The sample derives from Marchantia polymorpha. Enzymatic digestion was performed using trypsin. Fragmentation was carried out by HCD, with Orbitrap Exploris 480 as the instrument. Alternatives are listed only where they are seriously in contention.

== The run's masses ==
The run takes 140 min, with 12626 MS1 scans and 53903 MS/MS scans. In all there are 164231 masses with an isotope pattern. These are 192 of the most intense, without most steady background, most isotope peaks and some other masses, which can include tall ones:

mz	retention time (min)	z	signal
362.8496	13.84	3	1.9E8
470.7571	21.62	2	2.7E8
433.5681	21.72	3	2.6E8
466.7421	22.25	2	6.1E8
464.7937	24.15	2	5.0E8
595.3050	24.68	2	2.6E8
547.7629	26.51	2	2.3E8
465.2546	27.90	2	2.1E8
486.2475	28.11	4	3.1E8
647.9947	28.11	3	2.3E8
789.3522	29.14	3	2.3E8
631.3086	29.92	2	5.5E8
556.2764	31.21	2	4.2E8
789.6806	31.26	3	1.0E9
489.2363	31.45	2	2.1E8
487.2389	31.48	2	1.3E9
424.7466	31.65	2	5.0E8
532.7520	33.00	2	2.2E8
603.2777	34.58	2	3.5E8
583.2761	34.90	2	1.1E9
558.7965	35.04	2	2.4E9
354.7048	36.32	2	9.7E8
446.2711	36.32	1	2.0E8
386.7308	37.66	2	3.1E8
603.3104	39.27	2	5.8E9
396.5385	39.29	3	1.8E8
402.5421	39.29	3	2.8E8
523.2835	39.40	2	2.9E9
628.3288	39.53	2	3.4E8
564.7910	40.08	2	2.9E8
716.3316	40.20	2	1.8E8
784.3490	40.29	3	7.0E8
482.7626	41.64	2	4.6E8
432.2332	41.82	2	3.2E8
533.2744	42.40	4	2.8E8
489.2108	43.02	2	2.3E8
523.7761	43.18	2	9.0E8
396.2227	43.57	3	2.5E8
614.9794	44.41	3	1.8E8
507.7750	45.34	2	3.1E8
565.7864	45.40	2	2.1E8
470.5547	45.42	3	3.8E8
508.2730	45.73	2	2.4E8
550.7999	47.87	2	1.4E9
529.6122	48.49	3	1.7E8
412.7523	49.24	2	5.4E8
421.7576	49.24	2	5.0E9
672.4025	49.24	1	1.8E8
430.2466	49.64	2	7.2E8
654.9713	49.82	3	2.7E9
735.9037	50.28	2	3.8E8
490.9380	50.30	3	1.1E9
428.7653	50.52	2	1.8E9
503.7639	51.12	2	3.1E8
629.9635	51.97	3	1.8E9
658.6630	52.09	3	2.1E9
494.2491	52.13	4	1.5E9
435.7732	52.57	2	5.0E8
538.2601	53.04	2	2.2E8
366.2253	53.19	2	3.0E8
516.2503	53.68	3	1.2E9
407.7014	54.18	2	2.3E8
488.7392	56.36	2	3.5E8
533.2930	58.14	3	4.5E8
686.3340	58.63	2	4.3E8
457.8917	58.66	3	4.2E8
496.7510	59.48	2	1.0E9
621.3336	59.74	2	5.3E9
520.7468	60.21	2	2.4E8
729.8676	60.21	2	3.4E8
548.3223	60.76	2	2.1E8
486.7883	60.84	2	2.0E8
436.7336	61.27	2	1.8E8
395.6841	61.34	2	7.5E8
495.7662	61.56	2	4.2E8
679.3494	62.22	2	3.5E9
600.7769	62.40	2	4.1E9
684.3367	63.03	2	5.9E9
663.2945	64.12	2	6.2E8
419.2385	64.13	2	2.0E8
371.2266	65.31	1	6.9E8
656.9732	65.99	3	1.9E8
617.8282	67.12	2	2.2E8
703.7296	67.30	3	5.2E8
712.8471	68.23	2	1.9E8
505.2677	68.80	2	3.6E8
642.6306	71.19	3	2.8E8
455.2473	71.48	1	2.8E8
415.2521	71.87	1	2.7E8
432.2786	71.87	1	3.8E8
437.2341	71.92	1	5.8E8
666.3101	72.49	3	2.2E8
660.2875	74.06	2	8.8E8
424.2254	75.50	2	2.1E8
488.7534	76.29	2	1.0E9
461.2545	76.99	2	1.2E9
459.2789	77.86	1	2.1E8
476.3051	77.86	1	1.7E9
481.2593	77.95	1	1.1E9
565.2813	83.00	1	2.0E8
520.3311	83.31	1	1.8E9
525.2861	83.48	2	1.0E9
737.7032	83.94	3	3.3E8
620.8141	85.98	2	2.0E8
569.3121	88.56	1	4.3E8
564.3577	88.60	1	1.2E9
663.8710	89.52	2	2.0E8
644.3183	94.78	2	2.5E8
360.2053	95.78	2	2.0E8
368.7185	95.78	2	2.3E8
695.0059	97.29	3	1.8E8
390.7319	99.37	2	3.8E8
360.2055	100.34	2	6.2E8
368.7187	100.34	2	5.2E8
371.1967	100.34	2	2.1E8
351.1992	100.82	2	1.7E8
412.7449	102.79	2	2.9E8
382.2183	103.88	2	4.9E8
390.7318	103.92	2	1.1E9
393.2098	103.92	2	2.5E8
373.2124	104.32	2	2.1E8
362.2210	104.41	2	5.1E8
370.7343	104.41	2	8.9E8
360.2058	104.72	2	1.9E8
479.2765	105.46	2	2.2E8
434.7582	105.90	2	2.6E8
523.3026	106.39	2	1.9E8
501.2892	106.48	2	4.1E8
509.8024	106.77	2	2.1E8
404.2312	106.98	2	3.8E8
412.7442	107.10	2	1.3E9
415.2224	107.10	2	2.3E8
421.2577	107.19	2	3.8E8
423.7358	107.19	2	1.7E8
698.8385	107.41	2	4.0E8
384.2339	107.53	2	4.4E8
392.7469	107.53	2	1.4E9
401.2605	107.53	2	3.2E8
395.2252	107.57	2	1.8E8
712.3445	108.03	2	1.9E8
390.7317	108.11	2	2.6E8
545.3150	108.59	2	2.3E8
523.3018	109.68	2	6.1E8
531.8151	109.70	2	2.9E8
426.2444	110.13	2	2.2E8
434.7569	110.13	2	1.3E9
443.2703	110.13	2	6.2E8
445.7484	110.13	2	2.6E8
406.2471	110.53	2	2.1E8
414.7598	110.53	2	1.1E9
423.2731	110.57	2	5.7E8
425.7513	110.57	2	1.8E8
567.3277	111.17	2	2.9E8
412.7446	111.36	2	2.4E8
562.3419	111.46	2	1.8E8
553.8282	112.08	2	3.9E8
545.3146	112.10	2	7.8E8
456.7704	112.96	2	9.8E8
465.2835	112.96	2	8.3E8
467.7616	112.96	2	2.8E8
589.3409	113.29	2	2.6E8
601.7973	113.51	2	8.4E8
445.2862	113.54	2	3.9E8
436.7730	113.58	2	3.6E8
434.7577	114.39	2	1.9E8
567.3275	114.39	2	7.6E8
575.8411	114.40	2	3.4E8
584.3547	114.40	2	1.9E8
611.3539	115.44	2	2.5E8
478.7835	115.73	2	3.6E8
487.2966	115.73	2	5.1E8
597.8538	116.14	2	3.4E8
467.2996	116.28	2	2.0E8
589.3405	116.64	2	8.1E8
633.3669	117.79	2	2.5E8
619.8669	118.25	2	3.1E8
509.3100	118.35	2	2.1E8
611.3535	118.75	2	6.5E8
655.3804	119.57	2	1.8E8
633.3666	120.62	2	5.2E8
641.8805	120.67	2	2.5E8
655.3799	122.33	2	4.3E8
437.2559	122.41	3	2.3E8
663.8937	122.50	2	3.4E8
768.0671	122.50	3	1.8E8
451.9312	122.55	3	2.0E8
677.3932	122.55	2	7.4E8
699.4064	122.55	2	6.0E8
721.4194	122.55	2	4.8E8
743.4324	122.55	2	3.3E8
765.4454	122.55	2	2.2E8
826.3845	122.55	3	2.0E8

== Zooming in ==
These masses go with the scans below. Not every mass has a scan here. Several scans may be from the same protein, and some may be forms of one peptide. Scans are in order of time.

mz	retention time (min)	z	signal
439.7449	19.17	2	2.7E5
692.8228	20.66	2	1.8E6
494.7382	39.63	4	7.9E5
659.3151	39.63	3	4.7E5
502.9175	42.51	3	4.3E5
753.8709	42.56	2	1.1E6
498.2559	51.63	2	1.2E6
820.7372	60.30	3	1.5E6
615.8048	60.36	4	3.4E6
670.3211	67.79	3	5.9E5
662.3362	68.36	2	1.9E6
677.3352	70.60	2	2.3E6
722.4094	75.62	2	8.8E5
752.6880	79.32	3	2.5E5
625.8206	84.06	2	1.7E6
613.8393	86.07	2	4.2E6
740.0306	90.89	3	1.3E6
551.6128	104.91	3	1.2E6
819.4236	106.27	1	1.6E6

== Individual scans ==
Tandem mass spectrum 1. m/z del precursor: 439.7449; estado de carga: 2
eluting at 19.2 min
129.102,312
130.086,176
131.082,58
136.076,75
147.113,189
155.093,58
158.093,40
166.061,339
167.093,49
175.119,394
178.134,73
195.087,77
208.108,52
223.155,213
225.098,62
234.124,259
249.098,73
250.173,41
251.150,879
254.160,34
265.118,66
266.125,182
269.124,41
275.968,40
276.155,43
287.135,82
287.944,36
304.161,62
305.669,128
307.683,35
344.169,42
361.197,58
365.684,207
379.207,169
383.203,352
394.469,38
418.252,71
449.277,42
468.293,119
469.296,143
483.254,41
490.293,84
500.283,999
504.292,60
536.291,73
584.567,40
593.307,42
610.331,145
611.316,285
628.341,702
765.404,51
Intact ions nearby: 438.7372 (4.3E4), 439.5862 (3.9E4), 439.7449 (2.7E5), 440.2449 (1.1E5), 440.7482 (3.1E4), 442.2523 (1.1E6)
First choice: LHQPVER
Assignment confidence: 99%
Alternative assignments: none close
Peak annotations: 500.28 = y4, 251.15 = b2, 628.34 = y5, 175.12 = y1, 383.20 = y6(2+), 611.32 = y5-NH3, 223.16 = a2, 266.13 = HQ internal, 379.21 = b3, 610.33 = y5-H2O, 305.67 = y5-H2O(2+), 287.14 = y2-NH3, 304.16 = y2, 361.20 = b3-H2O, 765.40 = y6, 483.25 = y4-NH3, 158.09 = y1-NH3

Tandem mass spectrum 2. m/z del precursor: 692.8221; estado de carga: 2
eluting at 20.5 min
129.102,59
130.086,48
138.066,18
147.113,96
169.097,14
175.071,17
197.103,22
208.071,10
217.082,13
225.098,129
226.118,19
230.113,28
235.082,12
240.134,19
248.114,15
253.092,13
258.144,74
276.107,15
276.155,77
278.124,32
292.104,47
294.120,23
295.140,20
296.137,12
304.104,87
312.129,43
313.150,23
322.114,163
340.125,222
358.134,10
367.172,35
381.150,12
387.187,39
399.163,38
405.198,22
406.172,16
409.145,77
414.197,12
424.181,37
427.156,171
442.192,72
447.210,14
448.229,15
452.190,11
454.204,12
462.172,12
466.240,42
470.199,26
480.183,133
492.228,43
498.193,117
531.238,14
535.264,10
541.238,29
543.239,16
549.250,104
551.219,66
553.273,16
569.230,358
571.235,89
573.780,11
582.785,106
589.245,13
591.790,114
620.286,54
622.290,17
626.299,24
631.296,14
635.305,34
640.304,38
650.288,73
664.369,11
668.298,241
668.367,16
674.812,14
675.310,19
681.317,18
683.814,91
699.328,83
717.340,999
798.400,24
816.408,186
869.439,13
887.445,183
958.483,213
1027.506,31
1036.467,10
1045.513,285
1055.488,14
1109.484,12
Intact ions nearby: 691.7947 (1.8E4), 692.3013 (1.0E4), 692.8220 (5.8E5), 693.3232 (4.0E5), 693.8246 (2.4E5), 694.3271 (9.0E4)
First choice: DSHSAAVPAGSEEK
Assignment confidence: 99%
Alternative assignments: none close
Peak annotations: 717.34 = y7, 569.23 = b6, 1045.51 = y11, 668.30 = b7, 340.13 = b3, 958.48 = y10, 816.41 = y8, 887.45 = y9, 427.16 = b4, 322.11 = b3-H2O, 480.18 = b5-H2O, 225.10 = SH internal, 498.19 = b5, 591.79 = y12(2+), 582.79 = y12-H2O(2+), 549.25 = y5, 147.11 = y1, 683.81 = p-H2O(2+), 571.24 = PAGSEE internal, 699.33 = y7-H2O, 409.15 = b4-H2O, 276.16 = y2, 258.14 = y2-H2O, 650.29 = b7-H2O, 442.19 = PAGSE internal, 551.22 = b6-H2O, 129.10 = y1-H2O, 620.29 = y6, 130.09 = y1-NH3, 312.13 = a3, 492.23 = y4, 387.19 = y3-H2O, 399.16 = a4, 640.30 = a7, 367.17 = HSAA internal, 635.31 = y13(2+), 278.12 = HSA-H2O internal, 1027.51 = y11-H2O, 541.24 = a6, 230.11 = SAA internal, 470.20 = a5, 626.30 = y13-H2O(2+), 798.40 = y8-H2O, 313.15 = PAGS internal, 197.10 = SH-CO internal, 405.20 = y3, 226.12 = PAG internal, 175.07 = a2, 531.24 = y5-H2O, 447.21 = b10(2+), 169.10 = PA internal, 217.08 = SE internal, 869.44 = y9-H2O, 1109.48 = b12, 296.14 = HSA internal

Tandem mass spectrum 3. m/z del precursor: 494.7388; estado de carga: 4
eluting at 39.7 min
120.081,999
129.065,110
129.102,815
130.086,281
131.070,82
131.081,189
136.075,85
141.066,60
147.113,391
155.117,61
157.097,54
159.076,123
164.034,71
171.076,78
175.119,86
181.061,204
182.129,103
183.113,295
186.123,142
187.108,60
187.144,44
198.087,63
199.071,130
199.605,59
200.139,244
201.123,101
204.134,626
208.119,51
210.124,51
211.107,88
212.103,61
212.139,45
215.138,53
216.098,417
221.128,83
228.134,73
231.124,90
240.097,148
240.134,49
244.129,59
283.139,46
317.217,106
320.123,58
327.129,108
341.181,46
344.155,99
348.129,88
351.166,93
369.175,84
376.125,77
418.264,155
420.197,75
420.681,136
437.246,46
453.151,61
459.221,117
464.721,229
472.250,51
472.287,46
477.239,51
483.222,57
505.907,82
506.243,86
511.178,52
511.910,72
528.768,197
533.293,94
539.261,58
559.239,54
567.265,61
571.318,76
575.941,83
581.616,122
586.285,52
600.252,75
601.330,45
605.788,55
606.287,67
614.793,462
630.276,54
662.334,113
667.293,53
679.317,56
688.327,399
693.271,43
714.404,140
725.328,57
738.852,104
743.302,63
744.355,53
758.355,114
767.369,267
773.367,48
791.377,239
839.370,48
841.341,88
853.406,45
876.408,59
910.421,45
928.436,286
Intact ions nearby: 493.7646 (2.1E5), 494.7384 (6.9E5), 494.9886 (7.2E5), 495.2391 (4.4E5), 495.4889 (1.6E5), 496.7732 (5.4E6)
First choice: SQQVGTFGDKHEEDTLGK
Assignment confidence: 99%
Alternative assignments: none close
Peak annotations: 120.08 = F immonium, 129.10 = y1-H2O, 204.13 = y2, 614.79 = y11(2+), 216.10 = b2, 688.33 = y12(2+), 147.11 = y1, 928.44 = y8, 130.09 = y1-NH3, 767.37 = y14(2+), 200.14 = QV-CO internal, 791.38 = y7, 464.72 = y8(2+), 528.77 = y9(2+), 131.08 = GT-CO internal, 418.26 = y4, 186.12 = y2-H2O, 199.07 = b2-NH3, 159.08 = GT internal, 459.22 = y12(3+), 758.36 = y14-H2O(2+), 662.33 = y6, 327.13 = b3-NH3, 317.22 = y3, 738.85 = y13(2+), 201.12 = y4-NH3(2+), 344.16 = b3, 533.29 = y5, 228.13 = QV internal, 511.91 = y14(3+), 606.29 = y11-H2O(2+) 13C, 198.09 = b2-H2O, 141.07 = GT-H2O internal, 187.11 = y2-NH3, 244.13 = DK internal, 320.12 = FGD internal, 483.22 = b5-NH3, 679.32 = y12-H2O(2+), 605.79 = y11-H2O(2+), 157.10 = VG internal, 215.14 = TL internal, 586.29 = y10(2+), 511.18 = HEED internal, 773.37 = y7-H2O, 910.42 = y8-H2O, 187.14 = TL-CO internal

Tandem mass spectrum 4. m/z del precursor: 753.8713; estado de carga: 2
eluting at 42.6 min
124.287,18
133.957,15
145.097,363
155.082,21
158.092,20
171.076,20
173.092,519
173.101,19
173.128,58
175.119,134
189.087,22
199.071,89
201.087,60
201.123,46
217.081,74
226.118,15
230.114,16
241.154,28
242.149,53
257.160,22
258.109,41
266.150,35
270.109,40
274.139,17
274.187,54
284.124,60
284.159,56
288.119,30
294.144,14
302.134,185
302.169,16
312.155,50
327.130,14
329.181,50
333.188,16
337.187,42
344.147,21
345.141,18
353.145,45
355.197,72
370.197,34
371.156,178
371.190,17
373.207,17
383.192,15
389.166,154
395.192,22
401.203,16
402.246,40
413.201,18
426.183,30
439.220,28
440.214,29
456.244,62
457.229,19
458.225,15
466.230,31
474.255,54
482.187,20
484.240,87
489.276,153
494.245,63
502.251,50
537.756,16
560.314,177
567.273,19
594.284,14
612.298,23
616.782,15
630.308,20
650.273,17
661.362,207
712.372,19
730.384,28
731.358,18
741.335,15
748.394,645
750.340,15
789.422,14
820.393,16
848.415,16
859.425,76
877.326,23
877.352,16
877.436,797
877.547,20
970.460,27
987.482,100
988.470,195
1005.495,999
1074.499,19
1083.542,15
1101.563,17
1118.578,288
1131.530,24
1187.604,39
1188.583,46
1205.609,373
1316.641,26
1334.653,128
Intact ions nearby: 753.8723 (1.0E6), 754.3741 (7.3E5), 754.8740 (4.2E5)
First choice: TAESLQESTASQVR
Assignment confidence: 99%
Alternative assignments: none close
Peak annotations: 1005.50 = y9, 877.44 = y8, 748.39 = y7, 173.09 = b2, 1205.61 = y11, 145.10 = a2, 1118.58 = y10, 661.36 = y6, 988.47 = y9-NH3, 302.13 = b3, 371.16 = b4-H2O, 560.31 = y5, 389.17 = b4, 489.28 = y4, 175.12 = y1, 1334.65 = y12, 987.48 = y9-H2O, 199.07 = ES-H2O internal, 484.24 = b5-H2O, 859.43 = y8-H2O, 217.08 = ES internal, 494.25 = y9-H2O(2+), 201.09 = AE internal, 284.12 = b3-H2O, 173.13 = SL-CO internal, 274.19 = y2, 474.26 = a5, 242.15 = LQ internal, 329.18 = SLQ internal, 502.25 = b5, 1188.58 = y11-NH3, 201.12 = SL internal, 258.11 = QE internal, 402.25 = y3, 270.11 = AES-H2O internal, 1187.60 = y11-H2O, 288.12 = AES internal, 730.38 = y7-H2O, 439.22 = y8(2+), 1316.64 = y12-H2O, 612.30 = b6-H2O, 189.09 = ST internal, 257.16 = y2-NH3, 155.08 = b2-H2O, 171.08 = ST-H2O internal, 158.09 = y1-NH3, 630.31 = b6, 345.14 = QES internal, 371.19 = LQE internal, 274.14 = a3, 230.11 = QE-CO internal, 401.20 = AESL internal, 458.23 = ESLQ internal, 741.34 = b7-H2O, 327.13 = QES-H2O internal

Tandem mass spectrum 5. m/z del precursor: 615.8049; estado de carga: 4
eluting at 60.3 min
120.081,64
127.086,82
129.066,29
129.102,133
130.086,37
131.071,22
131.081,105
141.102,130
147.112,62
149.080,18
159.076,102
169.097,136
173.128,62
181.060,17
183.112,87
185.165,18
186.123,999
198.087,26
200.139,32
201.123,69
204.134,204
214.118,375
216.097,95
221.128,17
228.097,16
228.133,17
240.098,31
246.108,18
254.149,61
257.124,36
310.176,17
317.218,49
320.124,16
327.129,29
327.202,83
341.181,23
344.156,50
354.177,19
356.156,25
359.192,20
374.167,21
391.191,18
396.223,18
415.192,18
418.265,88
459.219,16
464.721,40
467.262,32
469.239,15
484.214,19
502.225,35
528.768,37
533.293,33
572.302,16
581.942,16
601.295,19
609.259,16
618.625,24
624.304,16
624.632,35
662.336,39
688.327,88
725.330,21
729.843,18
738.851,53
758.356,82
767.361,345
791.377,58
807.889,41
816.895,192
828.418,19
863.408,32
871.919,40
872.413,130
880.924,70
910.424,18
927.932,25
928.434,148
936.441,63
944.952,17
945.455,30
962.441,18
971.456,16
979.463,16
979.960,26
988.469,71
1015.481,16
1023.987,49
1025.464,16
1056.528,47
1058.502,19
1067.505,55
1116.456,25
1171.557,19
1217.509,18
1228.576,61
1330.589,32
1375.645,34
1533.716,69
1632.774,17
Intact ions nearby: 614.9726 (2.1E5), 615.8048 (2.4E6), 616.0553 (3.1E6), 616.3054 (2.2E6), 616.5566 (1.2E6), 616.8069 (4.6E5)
Relative to scan 3, the neutral mass is about 484.26 Da heavier. Shared peaks include that scan's y7, y8, y8(2+), y9(2+), y12(2+), y12(3+), y13(2+) and y14(2+). Shifted by that mass: that scan's b3 to 828.42 (b8 here).
First choice: NVISASQQVGTFGDKHEEDTLGK
Assignment confidence: 99%
Alternative assignments: none close
Peak annotations: 186.12 = a2, 214.12 = b2, 767.36 = y14(2+), 204.13 = y2, 816.90 = y15(2+), 928.43 = y8, 129.10 = y1-H2O, 872.41 = y16-NH3(2+), 131.08 = SA-CO internal, 159.08 = SA internal, 216.10 = SQ internal, 688.33 = y12(2+), 418.27 = y4, 327.20 = b3, 758.36 = y14-H2O(2+), 988.47 = y18(2+), 880.92 = y16(2+), 1533.72 = y14, 201.12 = y4-NH3(2+), 120.08 = F immonium, 936.44 = y17-NH3(2+), 147.11 = y1, 1228.58 = y11, 791.38 = y7, 1067.51 = y20(2+), 738.85 = y13(2+), 344.16 = SQQ internal, 1023.99 = y19(2+), 317.22 = y3, 1056.53 = y9, 807.89 = y15-H2O(2+), 464.72 = y8(2+), 871.92 = y16-H2O(2+), 662.34 = y6, 130.09 = y1-NH3, 528.77 = y9(2+), 257.12 = QQ internal, 1375.65 = y12, 533.29 = y5, 200.14 = QV-CO internal, 467.26 = b5-H2O, 945.46 = y17(2+) 13C, 979.96 = y18-NH3(2+), 198.09 = SQ-H2O internal, 374.17 = SASQ internal, 359.19 = ISAS internal, 1058.50 = y20-H2O(2+), 828.42 = b8, 1171.56 = y10, 415.19 = ASQQ internal, 729.84 = y13-H2O(2+), 246.11 = SAS internal, 391.19 = y10(3+), 396.22 = b4-H2O, 910.42 = y8-H2O, 944.95 = y17(2+), 1632.77 = y15, 228.13 = QV internal, 310.18 = b3-NH3, 979.46 = y18-H2O(2+), 228.10 = SAS-H2O internal, 320.12 = FGD internal, 572.30 = b6, 1015.48 = y19-NH3(2+), 459.22 = y12(3+)

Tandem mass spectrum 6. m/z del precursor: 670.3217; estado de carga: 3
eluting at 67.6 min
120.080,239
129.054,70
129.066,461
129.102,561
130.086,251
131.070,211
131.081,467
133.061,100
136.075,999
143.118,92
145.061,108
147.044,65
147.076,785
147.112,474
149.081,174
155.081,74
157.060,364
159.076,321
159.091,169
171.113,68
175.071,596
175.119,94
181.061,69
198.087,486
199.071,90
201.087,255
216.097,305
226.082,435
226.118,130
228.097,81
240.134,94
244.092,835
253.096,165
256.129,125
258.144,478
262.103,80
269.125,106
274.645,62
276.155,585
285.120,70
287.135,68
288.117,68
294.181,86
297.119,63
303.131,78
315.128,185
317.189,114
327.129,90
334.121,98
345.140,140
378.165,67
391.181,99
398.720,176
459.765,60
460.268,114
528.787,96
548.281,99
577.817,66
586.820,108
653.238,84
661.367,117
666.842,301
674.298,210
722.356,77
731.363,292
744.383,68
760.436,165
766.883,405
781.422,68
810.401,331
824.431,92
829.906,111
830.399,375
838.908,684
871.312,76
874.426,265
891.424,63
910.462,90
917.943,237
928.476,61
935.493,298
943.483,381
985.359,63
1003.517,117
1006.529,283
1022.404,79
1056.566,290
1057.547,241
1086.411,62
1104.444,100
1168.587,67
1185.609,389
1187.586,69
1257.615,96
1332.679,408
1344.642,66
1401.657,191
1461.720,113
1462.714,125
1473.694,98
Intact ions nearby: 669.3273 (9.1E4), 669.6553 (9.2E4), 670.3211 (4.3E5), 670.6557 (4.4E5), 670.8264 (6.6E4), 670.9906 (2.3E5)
First choice: SSSAGSAEFEIIRGPEDEK
Assignment confidence: 99%
Alternative assignments: none close
Peak annotations: 244.09 = b3-H2O, 147.08 = a2, 838.91 = y15(2+), 175.07 = b2, 276.16 = y2, 129.10 = y1-H2O, 198.09 = SAG-H2O internal, 258.14 = y2-H2O, 147.11 = y1, 131.08 = SA-CO internal, 129.07 = AG internal, 1332.68 = y11, 766.88 = y13(2+), 1185.61 = y10, 943.48 = y8, 830.40 = y7, 157.06 = b2-H2O, 810.40 = y14(2+), 159.08 = SA internal, 216.10 = SAG internal, 666.84 = y11(2+), 731.36 = y12(2+), 1056.57 = y9, 874.43 = y16(2+), 201.09 = AE internal, 130.09 = y1-NH3, 120.08 = F immonium, 917.94 = y17(2+), 674.30 = y6, 315.13 = b4-H2O, 345.14 = GSAE internal, 1462.71 = y12 13C, 1461.72 = y12, 829.91 = y15-H2O(2+), 145.06 = GS internal, 391.18 = y3, 528.79 = y9(2+), 262.10 = b3, 303.13 = SSAG internal, 722.36 = y12-H2O(2+), 155.08 = GP internal, 287.14 = AGSA internal, 288.12 = SAE internal, 1168.59 = y10-NH3

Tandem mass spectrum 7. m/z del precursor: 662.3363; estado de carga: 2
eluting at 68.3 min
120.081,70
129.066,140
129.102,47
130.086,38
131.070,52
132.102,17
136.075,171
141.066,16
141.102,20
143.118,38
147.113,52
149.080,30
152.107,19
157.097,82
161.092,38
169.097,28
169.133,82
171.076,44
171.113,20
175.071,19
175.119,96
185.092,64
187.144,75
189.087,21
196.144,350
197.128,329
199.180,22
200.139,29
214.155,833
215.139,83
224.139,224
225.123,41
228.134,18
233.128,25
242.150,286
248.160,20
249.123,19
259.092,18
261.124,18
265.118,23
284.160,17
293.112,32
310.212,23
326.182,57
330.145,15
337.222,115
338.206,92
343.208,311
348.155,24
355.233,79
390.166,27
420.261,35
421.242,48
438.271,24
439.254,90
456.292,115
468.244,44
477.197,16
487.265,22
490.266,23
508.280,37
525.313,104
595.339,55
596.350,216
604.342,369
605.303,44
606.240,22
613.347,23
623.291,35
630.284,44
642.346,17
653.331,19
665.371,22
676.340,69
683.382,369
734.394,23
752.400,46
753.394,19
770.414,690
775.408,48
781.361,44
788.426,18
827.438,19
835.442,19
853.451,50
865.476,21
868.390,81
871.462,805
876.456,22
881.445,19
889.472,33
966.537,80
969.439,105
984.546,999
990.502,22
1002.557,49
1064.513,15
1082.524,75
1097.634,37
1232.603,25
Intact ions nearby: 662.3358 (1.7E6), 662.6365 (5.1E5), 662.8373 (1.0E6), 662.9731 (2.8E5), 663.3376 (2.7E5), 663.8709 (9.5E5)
First choice: QILTSSAS(+79.97)LPAR
Assignment confidence: 99%
Alternative assignments: none close
Peak annotations: 984.55 = y10-H3PO4, 214.16 = a2, 871.46 = y9-H3PO4, 197.13 = LT-H2O internal, 343.21 = y3, 242.15 = b2, 224.14 = b2-H2O, 596.35 = y6-H3PO4, 456.29 = y4, 337.22 = b3-H2O, 969.44 = y9, 175.12 = y1, 338.21 = b3-NH3, 439.25 = b4-NH3, 215.14 = LT internal, 355.23 = b3, 1082.52 = y10, 187.14 = LT-CO internal, 326.18 = y3-NH3, 781.36 = y7, 171.08 = TS-H2O internal, 225.12 = b2-NH3, 161.09 = TS-CO internal, 1097.63 = y11-H3PO4, 623.29 = y5, 169.10 = PA internal, 438.27 = b4-H2O, 613.35 = p-H3PO4(2+), 189.09 = TS internal, 141.10 = PA-CO internal, 653.33 = p-H2O(2+), 175.07 = SS internal, 1064.51 = y10-H2O

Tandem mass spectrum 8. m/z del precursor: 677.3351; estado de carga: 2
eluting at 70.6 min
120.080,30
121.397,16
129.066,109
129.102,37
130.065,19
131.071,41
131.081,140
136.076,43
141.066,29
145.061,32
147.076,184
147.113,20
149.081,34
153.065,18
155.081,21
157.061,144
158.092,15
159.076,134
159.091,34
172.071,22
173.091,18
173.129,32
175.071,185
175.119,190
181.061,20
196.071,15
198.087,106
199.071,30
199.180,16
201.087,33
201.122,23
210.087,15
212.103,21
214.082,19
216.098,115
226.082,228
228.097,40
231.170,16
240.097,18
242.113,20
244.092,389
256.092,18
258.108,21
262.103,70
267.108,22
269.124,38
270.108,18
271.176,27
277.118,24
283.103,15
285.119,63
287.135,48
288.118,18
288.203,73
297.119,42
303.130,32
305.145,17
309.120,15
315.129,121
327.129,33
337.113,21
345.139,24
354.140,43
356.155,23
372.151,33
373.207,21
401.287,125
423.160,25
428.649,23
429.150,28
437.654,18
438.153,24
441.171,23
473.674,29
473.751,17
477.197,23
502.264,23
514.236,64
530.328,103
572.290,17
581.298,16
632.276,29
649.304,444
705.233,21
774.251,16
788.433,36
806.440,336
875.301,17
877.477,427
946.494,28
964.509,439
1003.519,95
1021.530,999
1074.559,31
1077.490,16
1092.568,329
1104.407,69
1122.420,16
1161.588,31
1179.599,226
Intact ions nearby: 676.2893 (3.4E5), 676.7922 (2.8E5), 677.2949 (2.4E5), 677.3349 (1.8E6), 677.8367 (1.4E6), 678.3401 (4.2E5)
Relative to scan 6, the neutral mass is about 655.29 Da lighter. Shared peaks include that scan's b2 and b3. Moved by the same mass: scan 6's y8 to 288.20 (y2 here), y9 to 401.29 (y3 here), y10 to 530.33 (y4 here), y12 to 806.44 (y6 here).
First choice: SSSAGSAEFEIIR
Assignment confidence: 99%
Alternative assignments: none close
Peak annotations: 1021.53 = y9, 964.51 = y8, 877.48 = y7, 244.09 = b3-H2O, 806.44 = y6, 1092.57 = y10, 1179.60 = y11, 175.12 = y1, 175.07 = b2, 147.08 = a2, 157.06 = b2-H2O, 131.08 = SA-CO internal, 159.08 = SA internal, 401.29 = y3, 315.13 = b4-H2O, 216.10 = SAG internal, 129.07 = AG internal, 198.09 = SAG-H2O internal, 530.33 = y4, 1003.52 = y9-H2O, 288.20 = y2, 262.10 = b3, 287.14 = AGSA internal, 788.43 = y6-H2O, 201.09 = AE internal, 372.15 = b5-H2O, 145.06 = GS internal, 303.13 = SSAG internal, 1161.59 = y11-H2O, 1074.56 = y10-H2O, 120.08 = F immonium, 141.07 = SA-H2O internal, 946.49 = y8-H2O, 271.18 = y2-NH3, 277.12 = EF internal, 345.14 = GSAE internal, 477.20 = b6, 502.26 = y9-H2O(2+), 288.12 = SAE internal, 173.09 = AE-CO internal, 270.11 = SAE-H2O internal, 473.75 = y8-H2O(2+), 581.30 = y11-H2O(2+), 158.09 = y1-NH3

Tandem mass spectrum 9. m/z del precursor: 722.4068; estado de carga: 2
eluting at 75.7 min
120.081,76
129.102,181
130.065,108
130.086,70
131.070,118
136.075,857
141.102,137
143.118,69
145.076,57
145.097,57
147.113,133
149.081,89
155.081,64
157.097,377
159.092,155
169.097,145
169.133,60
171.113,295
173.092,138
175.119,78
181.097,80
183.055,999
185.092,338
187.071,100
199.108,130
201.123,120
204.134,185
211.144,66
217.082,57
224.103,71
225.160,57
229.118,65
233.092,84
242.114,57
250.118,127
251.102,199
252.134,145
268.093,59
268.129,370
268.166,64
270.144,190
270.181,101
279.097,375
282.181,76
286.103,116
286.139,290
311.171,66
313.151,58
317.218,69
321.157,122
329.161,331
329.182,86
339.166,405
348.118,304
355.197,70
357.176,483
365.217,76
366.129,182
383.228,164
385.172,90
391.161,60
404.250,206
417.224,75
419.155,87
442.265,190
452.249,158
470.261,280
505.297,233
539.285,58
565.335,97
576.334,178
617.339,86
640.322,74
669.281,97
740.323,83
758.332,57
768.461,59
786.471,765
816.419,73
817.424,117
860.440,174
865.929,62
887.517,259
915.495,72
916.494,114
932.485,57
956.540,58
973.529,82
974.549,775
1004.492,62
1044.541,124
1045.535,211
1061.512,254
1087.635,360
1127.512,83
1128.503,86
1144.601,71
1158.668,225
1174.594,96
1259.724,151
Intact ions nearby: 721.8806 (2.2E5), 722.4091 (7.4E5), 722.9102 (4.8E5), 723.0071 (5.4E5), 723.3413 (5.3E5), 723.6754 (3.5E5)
First choice: SPTALSTPLATSLGK
Assignment confidence: 99%
Alternative assignments: none close
Peak annotations: 974.55 = y10, 786.47 = y8, 357.18 = b4, 339.17 = b4-H2O, 157.10 = a2, 268.13 = b3-H2O, 1087.64 = y11, 185.09 = b2, 286.14 = b3, 470.26 = b5, 887.52 = y9, 505.30 = y5, 1158.67 = y12, 404.25 = y4, 442.27 = a5, 270.14 = PTA internal, 204.13 = y2, 129.10 = y1-H2O, 576.33 = y6, 383.23 = PTAL internal, 452.25 = b5-H2O, 1259.72 = y13, 252.13 = PTA-H2O internal, 147.11 = y1, 329.18 = a4, 282.18 = PLA internal, 130.09 = y1-NH3, 317.22 = y3, 768.46 = y8-H2O, 539.29 = b6-H2O, 956.54 = y10-H2O

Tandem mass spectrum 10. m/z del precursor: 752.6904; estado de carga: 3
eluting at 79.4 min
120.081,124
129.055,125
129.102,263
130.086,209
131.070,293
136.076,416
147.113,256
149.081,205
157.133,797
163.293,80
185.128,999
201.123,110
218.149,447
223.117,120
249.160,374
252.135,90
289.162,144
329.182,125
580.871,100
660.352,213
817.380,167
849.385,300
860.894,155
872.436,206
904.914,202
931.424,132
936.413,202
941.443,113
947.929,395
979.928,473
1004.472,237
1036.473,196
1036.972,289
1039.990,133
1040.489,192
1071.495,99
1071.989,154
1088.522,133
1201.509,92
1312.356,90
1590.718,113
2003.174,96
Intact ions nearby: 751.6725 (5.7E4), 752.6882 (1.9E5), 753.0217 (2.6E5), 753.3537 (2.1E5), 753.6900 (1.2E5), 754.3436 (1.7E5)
First choice: IAISSSPIESEM(+15.99)TPDEALEAK plus a sodium ion in place of a proton (+21.982 Da), site not determined
Assignment confidence: 40%
Alternative assignments: something else (60%)
Peak annotations: 185.13 = b2, 157.13 = a2, 979.93 = y18(2+), 218.15 = y2, 947.93 = y18-CH4SO(2+), 849.39 = y15(2+), 1036.97 = y19(2+) 13C, 129.10 = y1-H2O, 147.11 = y1, 1004.47 = y19-CH4SO(2+), 660.35 = y6, 130.09 = y1-NH3, 872.44 = y8, 936.41 = y17(2+), 1036.47 = y19(2+), 1040.49 = y20-CH4SO(2+) 13C, 817.38 = y15-CH4SO(2+), 1071.99 = y20(2+), 1039.99 = y20-CH4SO(2+), 329.18 = y3-H2O, 201.12 = y2-NH3

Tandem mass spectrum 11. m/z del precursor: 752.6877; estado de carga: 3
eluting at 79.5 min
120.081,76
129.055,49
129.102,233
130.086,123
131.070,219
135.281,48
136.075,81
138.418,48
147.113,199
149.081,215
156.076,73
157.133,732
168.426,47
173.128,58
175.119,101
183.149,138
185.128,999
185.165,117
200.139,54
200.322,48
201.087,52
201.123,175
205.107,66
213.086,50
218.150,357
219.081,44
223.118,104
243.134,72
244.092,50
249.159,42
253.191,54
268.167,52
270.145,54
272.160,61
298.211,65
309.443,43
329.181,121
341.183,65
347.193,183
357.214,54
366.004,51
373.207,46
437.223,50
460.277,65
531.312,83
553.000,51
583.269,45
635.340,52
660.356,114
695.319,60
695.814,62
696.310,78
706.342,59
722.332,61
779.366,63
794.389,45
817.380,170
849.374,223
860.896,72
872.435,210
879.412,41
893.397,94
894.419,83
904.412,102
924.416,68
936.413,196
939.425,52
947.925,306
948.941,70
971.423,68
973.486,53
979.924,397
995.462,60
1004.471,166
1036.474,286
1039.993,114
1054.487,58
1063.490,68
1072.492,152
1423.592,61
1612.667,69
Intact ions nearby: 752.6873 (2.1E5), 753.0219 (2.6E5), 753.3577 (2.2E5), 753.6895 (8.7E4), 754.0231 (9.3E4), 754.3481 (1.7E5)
First choice: IAISSSPIESEM(+15.99)TPDEALEAK + a sodium ion in place of a proton (+21.982 Da) (site open)
Assignment confidence: 90%
Alternative assignments: none close
Peak annotations: 185.13 = b2, 157.13 = a2, 979.92 = y18(2+), 218.15 = y2, 947.93 = y18-CH4SO(2+), 1036.47 = y19(2+), 129.10 = y1-H2O, 849.37 = y15(2+), 872.44 = y8, 147.11 = y1, 936.41 = y17(2+), 347.19 = y3, 201.12 = y2-NH3, 817.38 = y15-CH4SO(2+), 1004.47 = y19-CH4SO(2+), 130.09 = y1-NH3, 329.18 = y3-H2O, 660.36 = y6, 904.41 = y17-CH4SO(2+), 531.31 = y5, 243.13 = LE internal, 971.42 = y18-NH3(2+), 460.28 = y4, 298.21 = b3, 272.16 = AIS internal, 200.14 = y2-H2O, 973.49 = y9, 201.09 = EA internal, 213.09 = PD internal

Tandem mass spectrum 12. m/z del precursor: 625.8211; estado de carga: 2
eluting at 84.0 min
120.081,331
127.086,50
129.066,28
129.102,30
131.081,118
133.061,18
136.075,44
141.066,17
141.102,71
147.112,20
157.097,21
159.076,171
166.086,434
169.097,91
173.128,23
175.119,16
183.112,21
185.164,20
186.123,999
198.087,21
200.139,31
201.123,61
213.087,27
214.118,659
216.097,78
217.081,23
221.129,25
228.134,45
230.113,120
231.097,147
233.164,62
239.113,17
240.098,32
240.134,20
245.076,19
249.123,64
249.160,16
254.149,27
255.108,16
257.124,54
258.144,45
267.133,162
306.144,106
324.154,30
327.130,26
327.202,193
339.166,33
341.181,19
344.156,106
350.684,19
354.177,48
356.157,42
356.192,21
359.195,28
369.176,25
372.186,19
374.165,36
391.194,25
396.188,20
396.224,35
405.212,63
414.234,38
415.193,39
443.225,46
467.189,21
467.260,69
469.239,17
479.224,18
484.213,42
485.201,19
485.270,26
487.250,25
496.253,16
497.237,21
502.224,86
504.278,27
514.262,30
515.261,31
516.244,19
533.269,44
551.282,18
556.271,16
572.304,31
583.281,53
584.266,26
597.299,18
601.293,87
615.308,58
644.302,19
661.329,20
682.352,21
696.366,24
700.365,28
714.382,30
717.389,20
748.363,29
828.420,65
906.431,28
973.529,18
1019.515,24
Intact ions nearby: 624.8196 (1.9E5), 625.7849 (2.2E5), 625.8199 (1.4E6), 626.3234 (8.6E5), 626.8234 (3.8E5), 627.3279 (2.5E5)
Compared with scan 5, the neutral mass is about 1209.56 Da lighter. The peaks in common include that scan's b2, b3, b6 and b8. Shifted by that mass: scan 5's y12 to 166.09 (y1 here), y14 to 324.15 (y3 here).
First choice: NVISASQQVGTF
Assignment confidence: 99%
Alternative assignments: none close
Peak annotations: 186.12 = a2, 214.12 = b2, 166.09 = y1, 120.08 = F immonium, 327.20 = b3, 159.08 = SA internal, 267.13 = y2, 131.08 = SA-CO internal, 306.14 = y3-H2O, 344.16 = SQQ internal, 216.10 = SQ internal, 467.26 = b5-H2O, 828.42 = b8, 249.12 = y2-H2O, 405.21 = y4-H2O, 201.12 = IS internal, 257.12 = QQ internal, 443.23 = SQQV internal, 228.13 = QV internal, 258.14 = VGT internal, 533.27 = y5-H2O, 415.19 = ASQQ internal, 414.23 = b4, 374.17 = SASQ internal, 396.22 = b4-H2O, 200.14 = QV-CO internal, 572.30 = b6, 129.10 = VG-CO internal, 324.15 = y3, 748.36 = y7-H2O, 359.20 = ISAS internal, 906.43 = y9-H2O, 700.37 = b7, 485.27 = b5, 1019.52 = y10-H2O, 173.13 = IS-CO internal, 183.11 = IS-H2O internal, 356.19 = QQV internal, 198.09 = SQ-H2O internal, 682.35 = b7-H2O, 157.10 = VG internal, 240.13 = VGT-H2O internal, 661.33 = y6-H2O, 551.28 = y5, 141.07 = SA-H2O internal

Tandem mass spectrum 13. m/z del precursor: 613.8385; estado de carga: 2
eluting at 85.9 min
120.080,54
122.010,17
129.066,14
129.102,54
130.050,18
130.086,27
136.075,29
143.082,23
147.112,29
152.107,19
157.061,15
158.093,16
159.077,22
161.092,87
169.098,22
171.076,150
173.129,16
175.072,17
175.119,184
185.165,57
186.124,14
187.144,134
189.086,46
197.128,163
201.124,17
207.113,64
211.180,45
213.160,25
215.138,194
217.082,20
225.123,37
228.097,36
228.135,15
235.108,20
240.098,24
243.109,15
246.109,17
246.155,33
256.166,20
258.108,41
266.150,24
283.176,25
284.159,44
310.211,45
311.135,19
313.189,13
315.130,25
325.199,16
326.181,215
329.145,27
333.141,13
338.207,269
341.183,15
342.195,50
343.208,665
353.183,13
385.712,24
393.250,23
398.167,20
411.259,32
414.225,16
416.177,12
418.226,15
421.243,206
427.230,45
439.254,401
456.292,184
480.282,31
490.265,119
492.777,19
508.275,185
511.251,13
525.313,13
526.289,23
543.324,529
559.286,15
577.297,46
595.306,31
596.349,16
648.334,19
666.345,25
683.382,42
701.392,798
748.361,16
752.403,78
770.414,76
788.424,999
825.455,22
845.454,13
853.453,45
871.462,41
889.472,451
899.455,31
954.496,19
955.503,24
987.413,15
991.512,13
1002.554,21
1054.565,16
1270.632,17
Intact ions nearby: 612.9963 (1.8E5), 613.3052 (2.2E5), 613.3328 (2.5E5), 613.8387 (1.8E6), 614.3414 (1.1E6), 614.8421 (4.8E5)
Compared with scan 7, this peptide measures about 97.00 Da lighter. Shared peaks include that scan's y1, y3 and y4.
First choice: (-17.03)-QILTSSASLPAR
Assignment confidence: 99%
Alternative assignments: none close
Peak annotations: 788.42 = y8, 701.39 = y7, 343.21 = y3, 543.32 = y5, 889.47 = y9, 439.25 = b4, 338.21 = b3, 326.18 = y3-NH3, 421.24 = b4-H2O, 215.14 = LT internal, 508.28 = b5-H2O, 456.29 = y4, 175.12 = y1, 197.13 = a2, 171.08 = TS-H2O internal, 187.14 = LT-CO internal, 161.09 = TS-CO internal, 770.41 = y8-H2O, 207.11 = b2-H2O, 342.20 = y7-H2O(2+), 189.09 = TS internal, 310.21 = a3, 683.38 = y7-H2O, 871.46 = y9-H2O, 225.12 = b2, 228.10 = SSA-H2O internal, 246.16 = y2, 411.26 = a4, 595.31 = b6-H2O, 666.35 = b7-H2O, 385.71 = y8-H2O(2+), 526.29 = b5, 159.08 = SA internal, 169.10 = PA internal, 1002.55 = y10, 492.78 = y10-H2O(2+), 201.12 = SL internal, 246.11 = SSA internal, 175.07 = SS internal, 325.20 = y3-H2O, 158.09 = y1-NH3, 173.13 = SL-CO internal, 596.35 = y6-H2O, 157.06 = SS-H2O internal, 525.31 = y5-H2O, 333.14 = SSAS internal

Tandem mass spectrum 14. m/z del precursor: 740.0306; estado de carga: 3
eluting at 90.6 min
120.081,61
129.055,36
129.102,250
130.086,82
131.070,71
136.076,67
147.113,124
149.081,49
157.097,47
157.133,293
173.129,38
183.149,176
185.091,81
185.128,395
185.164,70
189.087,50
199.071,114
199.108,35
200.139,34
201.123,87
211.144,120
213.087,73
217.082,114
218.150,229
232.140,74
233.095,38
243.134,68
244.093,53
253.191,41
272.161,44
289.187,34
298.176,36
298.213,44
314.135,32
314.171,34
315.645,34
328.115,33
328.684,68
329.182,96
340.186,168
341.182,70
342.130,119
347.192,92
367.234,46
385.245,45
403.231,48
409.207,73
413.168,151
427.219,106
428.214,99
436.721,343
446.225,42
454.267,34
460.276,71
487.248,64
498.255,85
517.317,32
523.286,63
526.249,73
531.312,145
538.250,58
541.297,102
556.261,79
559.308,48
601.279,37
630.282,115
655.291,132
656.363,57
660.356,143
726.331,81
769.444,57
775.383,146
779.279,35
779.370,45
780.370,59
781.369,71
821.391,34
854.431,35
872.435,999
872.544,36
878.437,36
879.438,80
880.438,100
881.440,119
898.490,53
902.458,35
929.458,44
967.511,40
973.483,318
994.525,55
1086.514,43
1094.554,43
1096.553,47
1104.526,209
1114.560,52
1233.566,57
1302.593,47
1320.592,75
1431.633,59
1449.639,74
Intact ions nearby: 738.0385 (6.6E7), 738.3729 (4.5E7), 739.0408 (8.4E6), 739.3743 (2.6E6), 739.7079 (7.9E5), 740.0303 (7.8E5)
Relative to scan 11, this peptide measures about 37.97 Da lighter. Shared peaks include that scan's y1, y2, y3, y4, y5, y6, y8 and y9.
First choice: IAISSSPIESEMTPDEALEAK
Assignment confidence: 99%
Alternative assignments: none close
Peak annotations: 872.44 = y8, 185.13 = b2, 436.72 = y8(2+), 973.48 = y9, 157.13 = a2, 129.10 = y1-H2O, 218.15 = y2, 1104.53 = y10, 183.15 = PI-CO internal, 340.19 = PIE internal, 413.17 = PDEA internal, 775.38 = y7, 531.31 = y5, 660.36 = y6, 655.29 = PDEALE internal, 147.11 = y1, 211.14 = PI internal, 342.13 = PDE internal, 199.07 = ES-H2O internal, 217.08 = ES internal, 427.22 = SPIE internal, 541.30 = b6-H2O, 329.18 = y3-H2O, 347.19 = y3, 201.12 = y2-NH3, 130.09 = y1-NH3, 185.09 = SP internal, 556.26 = PIESE internal, 1320.59 = y12, 1449.64 = y13, 526.25 = PDEAL internal, 213.09 = PD internal, 460.28 = y4, 243.13 = IE internal, 487.25 = y9(2+), 1431.63 = y13-H2O, 769.44 = b8, 1233.57 = y11, 656.36 = b7, 898.49 = b9, 1114.56 = b11, 189.09 = ES-CO internal, 559.31 = b6, 1096.55 = b11-H2O, 1302.59 = y12-H2O, 157.10 = SP-CO internal, 367.23 = b4-H2O, 385.25 = b4, 298.21 = b3, 272.16 = AIS internal, 1086.51 = y10-H2O, 967.51 = b10-H2O, 233.10 = MT internal, 298.18 = SPI internal, 854.43 = y8-H2O, 199.11 = TP internal, 454.27 = b5-H2O, 821.39 = y15-H2O(2+), 314.17 = EAL internal, 200.14 = y2-H2O, 314.14 = TPD internal

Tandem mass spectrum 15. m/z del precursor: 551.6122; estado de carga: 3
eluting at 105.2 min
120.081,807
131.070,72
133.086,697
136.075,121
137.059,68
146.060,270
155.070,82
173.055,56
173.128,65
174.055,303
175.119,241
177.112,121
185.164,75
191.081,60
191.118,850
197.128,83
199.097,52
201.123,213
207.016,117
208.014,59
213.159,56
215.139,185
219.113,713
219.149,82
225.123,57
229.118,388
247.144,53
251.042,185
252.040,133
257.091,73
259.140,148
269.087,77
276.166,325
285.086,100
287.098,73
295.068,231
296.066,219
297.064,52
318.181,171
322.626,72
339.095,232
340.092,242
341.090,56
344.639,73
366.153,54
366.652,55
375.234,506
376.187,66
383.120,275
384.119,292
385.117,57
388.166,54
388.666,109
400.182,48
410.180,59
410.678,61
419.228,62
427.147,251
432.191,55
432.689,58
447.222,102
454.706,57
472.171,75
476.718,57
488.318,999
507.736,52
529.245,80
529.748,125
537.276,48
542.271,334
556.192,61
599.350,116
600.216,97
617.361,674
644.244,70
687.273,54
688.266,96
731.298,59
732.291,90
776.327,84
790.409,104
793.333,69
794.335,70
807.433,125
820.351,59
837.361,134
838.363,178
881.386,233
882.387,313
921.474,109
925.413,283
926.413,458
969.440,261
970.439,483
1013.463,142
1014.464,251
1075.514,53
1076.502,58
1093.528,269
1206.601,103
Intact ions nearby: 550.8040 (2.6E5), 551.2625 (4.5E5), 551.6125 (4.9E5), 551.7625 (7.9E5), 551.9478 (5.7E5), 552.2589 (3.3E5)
First choice: AFVELGDNW(+3.99)ELVTR
Assignment confidence: 90%
Alternative assignments: none close
Peak annotations: 488.32 = y4, 191.12 = a2, 120.08 = F immonium, 219.11 = b2, 617.36 = y5, 375.23 = y3, 276.17 = y2, 1093.53 = y9, 175.12 = y1, 318.18 = b3, 259.14 = y2-NH3, 807.43 = y6, 599.35 = y5-H2O, 921.47 = y7, 790.41 = y6-NH3, 1206.60 = y10, 447.22 = b4, 287.10 = GDN internal, 376.19 = FVE internal, 419.23 = a4, 1076.50 = y9-NH3, 1075.51 = y9-H2O, 400.18 = LGDN internal

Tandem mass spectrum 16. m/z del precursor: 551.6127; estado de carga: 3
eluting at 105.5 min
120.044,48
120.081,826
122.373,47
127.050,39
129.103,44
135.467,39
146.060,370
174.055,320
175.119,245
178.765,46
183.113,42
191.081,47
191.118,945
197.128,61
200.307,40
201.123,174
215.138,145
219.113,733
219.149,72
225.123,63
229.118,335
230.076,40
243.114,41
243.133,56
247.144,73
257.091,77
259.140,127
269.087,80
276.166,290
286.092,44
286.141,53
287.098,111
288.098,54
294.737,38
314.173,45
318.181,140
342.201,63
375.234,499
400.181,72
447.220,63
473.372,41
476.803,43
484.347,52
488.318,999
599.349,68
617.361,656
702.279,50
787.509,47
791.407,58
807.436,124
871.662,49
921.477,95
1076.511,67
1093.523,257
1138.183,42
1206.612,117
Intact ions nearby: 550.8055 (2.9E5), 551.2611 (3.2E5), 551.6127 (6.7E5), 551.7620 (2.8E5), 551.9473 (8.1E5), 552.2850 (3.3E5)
Same precursor as scan 15 and at about the same time. Shared peaks include scan 15's y2, y3, y4, y5, y6, y7, y9 and y10.
First choice: AFVELGDNW(+3.99)ELVTR
Assignment confidence: 90%
Alternative assignments: none close
Peak annotations: 488.32 = y4, 191.12 = a2, 120.08 = F immonium, 219.11 = b2, 617.36 = y5, 375.23 = y3, 229.12 = VE internal, 276.17 = y2, 1093.52 = y9, 175.12 = y1, 201.12 = VT internal, 215.14 = EL-CO internal, 318.18 = b3, 259.14 = y2-NH3, 807.44 = y6, 1206.61 = y10, 287.10 = GDN internal, 921.48 = y7, 247.14 = FV internal, 400.18 = LGDN internal, 219.15 = FV-CO internal, 599.35 = y5-H2O, 225.12 = EL-H2O internal, 342.20 = VEL internal, 447.22 = b4, 243.13 = EL internal, 286.14 = LGD internal, 183.11 = VT-H2O internal, 230.08 = DN internal

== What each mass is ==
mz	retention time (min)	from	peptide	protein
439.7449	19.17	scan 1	LHQPVER	Uncharacterized protein (A0A2R6WKH0)
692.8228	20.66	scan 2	DSHSAAVPAGSEEK	Uncharacterized protein (A0A2R6WKH0)
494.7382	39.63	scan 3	SQQVGTFGDKHEEDTLGK	Uncharacterized protein (A0A2R6WKH0)
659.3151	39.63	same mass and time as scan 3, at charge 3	SQQVGTFGDKHEEDTLGK	Uncharacterized protein (A0A2R6WKH0)
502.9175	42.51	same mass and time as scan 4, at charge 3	TAESLQESTASQVR	Uncharacterized protein (A0A2R6WKH0)
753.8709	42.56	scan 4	TAESLQESTASQVR	Uncharacterized protein (A0A2R6WKH0)
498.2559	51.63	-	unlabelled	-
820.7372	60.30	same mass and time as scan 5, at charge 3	NVISASQQVGTFGDKHEEDTLGK	Uncharacterized protein (A0A2R6WKH0)
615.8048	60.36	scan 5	NVISASQQVGTFGDKHEEDTLGK	Uncharacterized protein (A0A2R6WKH0)
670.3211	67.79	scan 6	SSSAGSAEFEIIRGPEDEK	Uncharacterized protein (A0A2R6WKH0)
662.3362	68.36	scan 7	QILTSSAS(+79.97)LPAR	Uncharacterized protein (A0A2R6WKH0)
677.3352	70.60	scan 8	SSSAGSAEFEIIR	Uncharacterized protein (A0A2R6WKH0)
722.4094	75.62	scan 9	SPTALSTPLATSLGK	Uncharacterized protein (A0A2R6WKH0)
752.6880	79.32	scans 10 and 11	IAISSSPIESEM(+15.99)TPDEALEAK with a sodium ion in place of a proton (+21.982 Da) (unlocalised)	Uncharacterized protein (A0A2R6WKH0)
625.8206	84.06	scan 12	NVISASQQVGTF	Uncharacterized protein (A0A2R6WKH0)
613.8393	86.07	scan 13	(-17.03)-QILTSSASLPAR	Uncharacterized protein (A0A2R6WKH0)
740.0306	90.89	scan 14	IAISSSPIESEMTPDEALEAK	Uncharacterized protein (A0A2R6WKH0)
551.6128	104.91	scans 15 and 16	AFVELGDNW(+3.99)ELVTR	Uncharacterized protein (A0A2R6WKH0)
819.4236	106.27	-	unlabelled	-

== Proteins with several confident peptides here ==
- Scans 1, 2, 3, 4, 5, 6, 7, 8, 9, 11, 12, 13, 14, 15 and 16: 12 peptides of Uncharacterized protein (MARPO_0081s0068, A0A2R6WKH0). These scans cover residues 104-118, 143-156, 159-170, 191-211, 221-234, 348-389, 414-420 and 457-470 of its 9934 residues. Scan 10 may belong here too.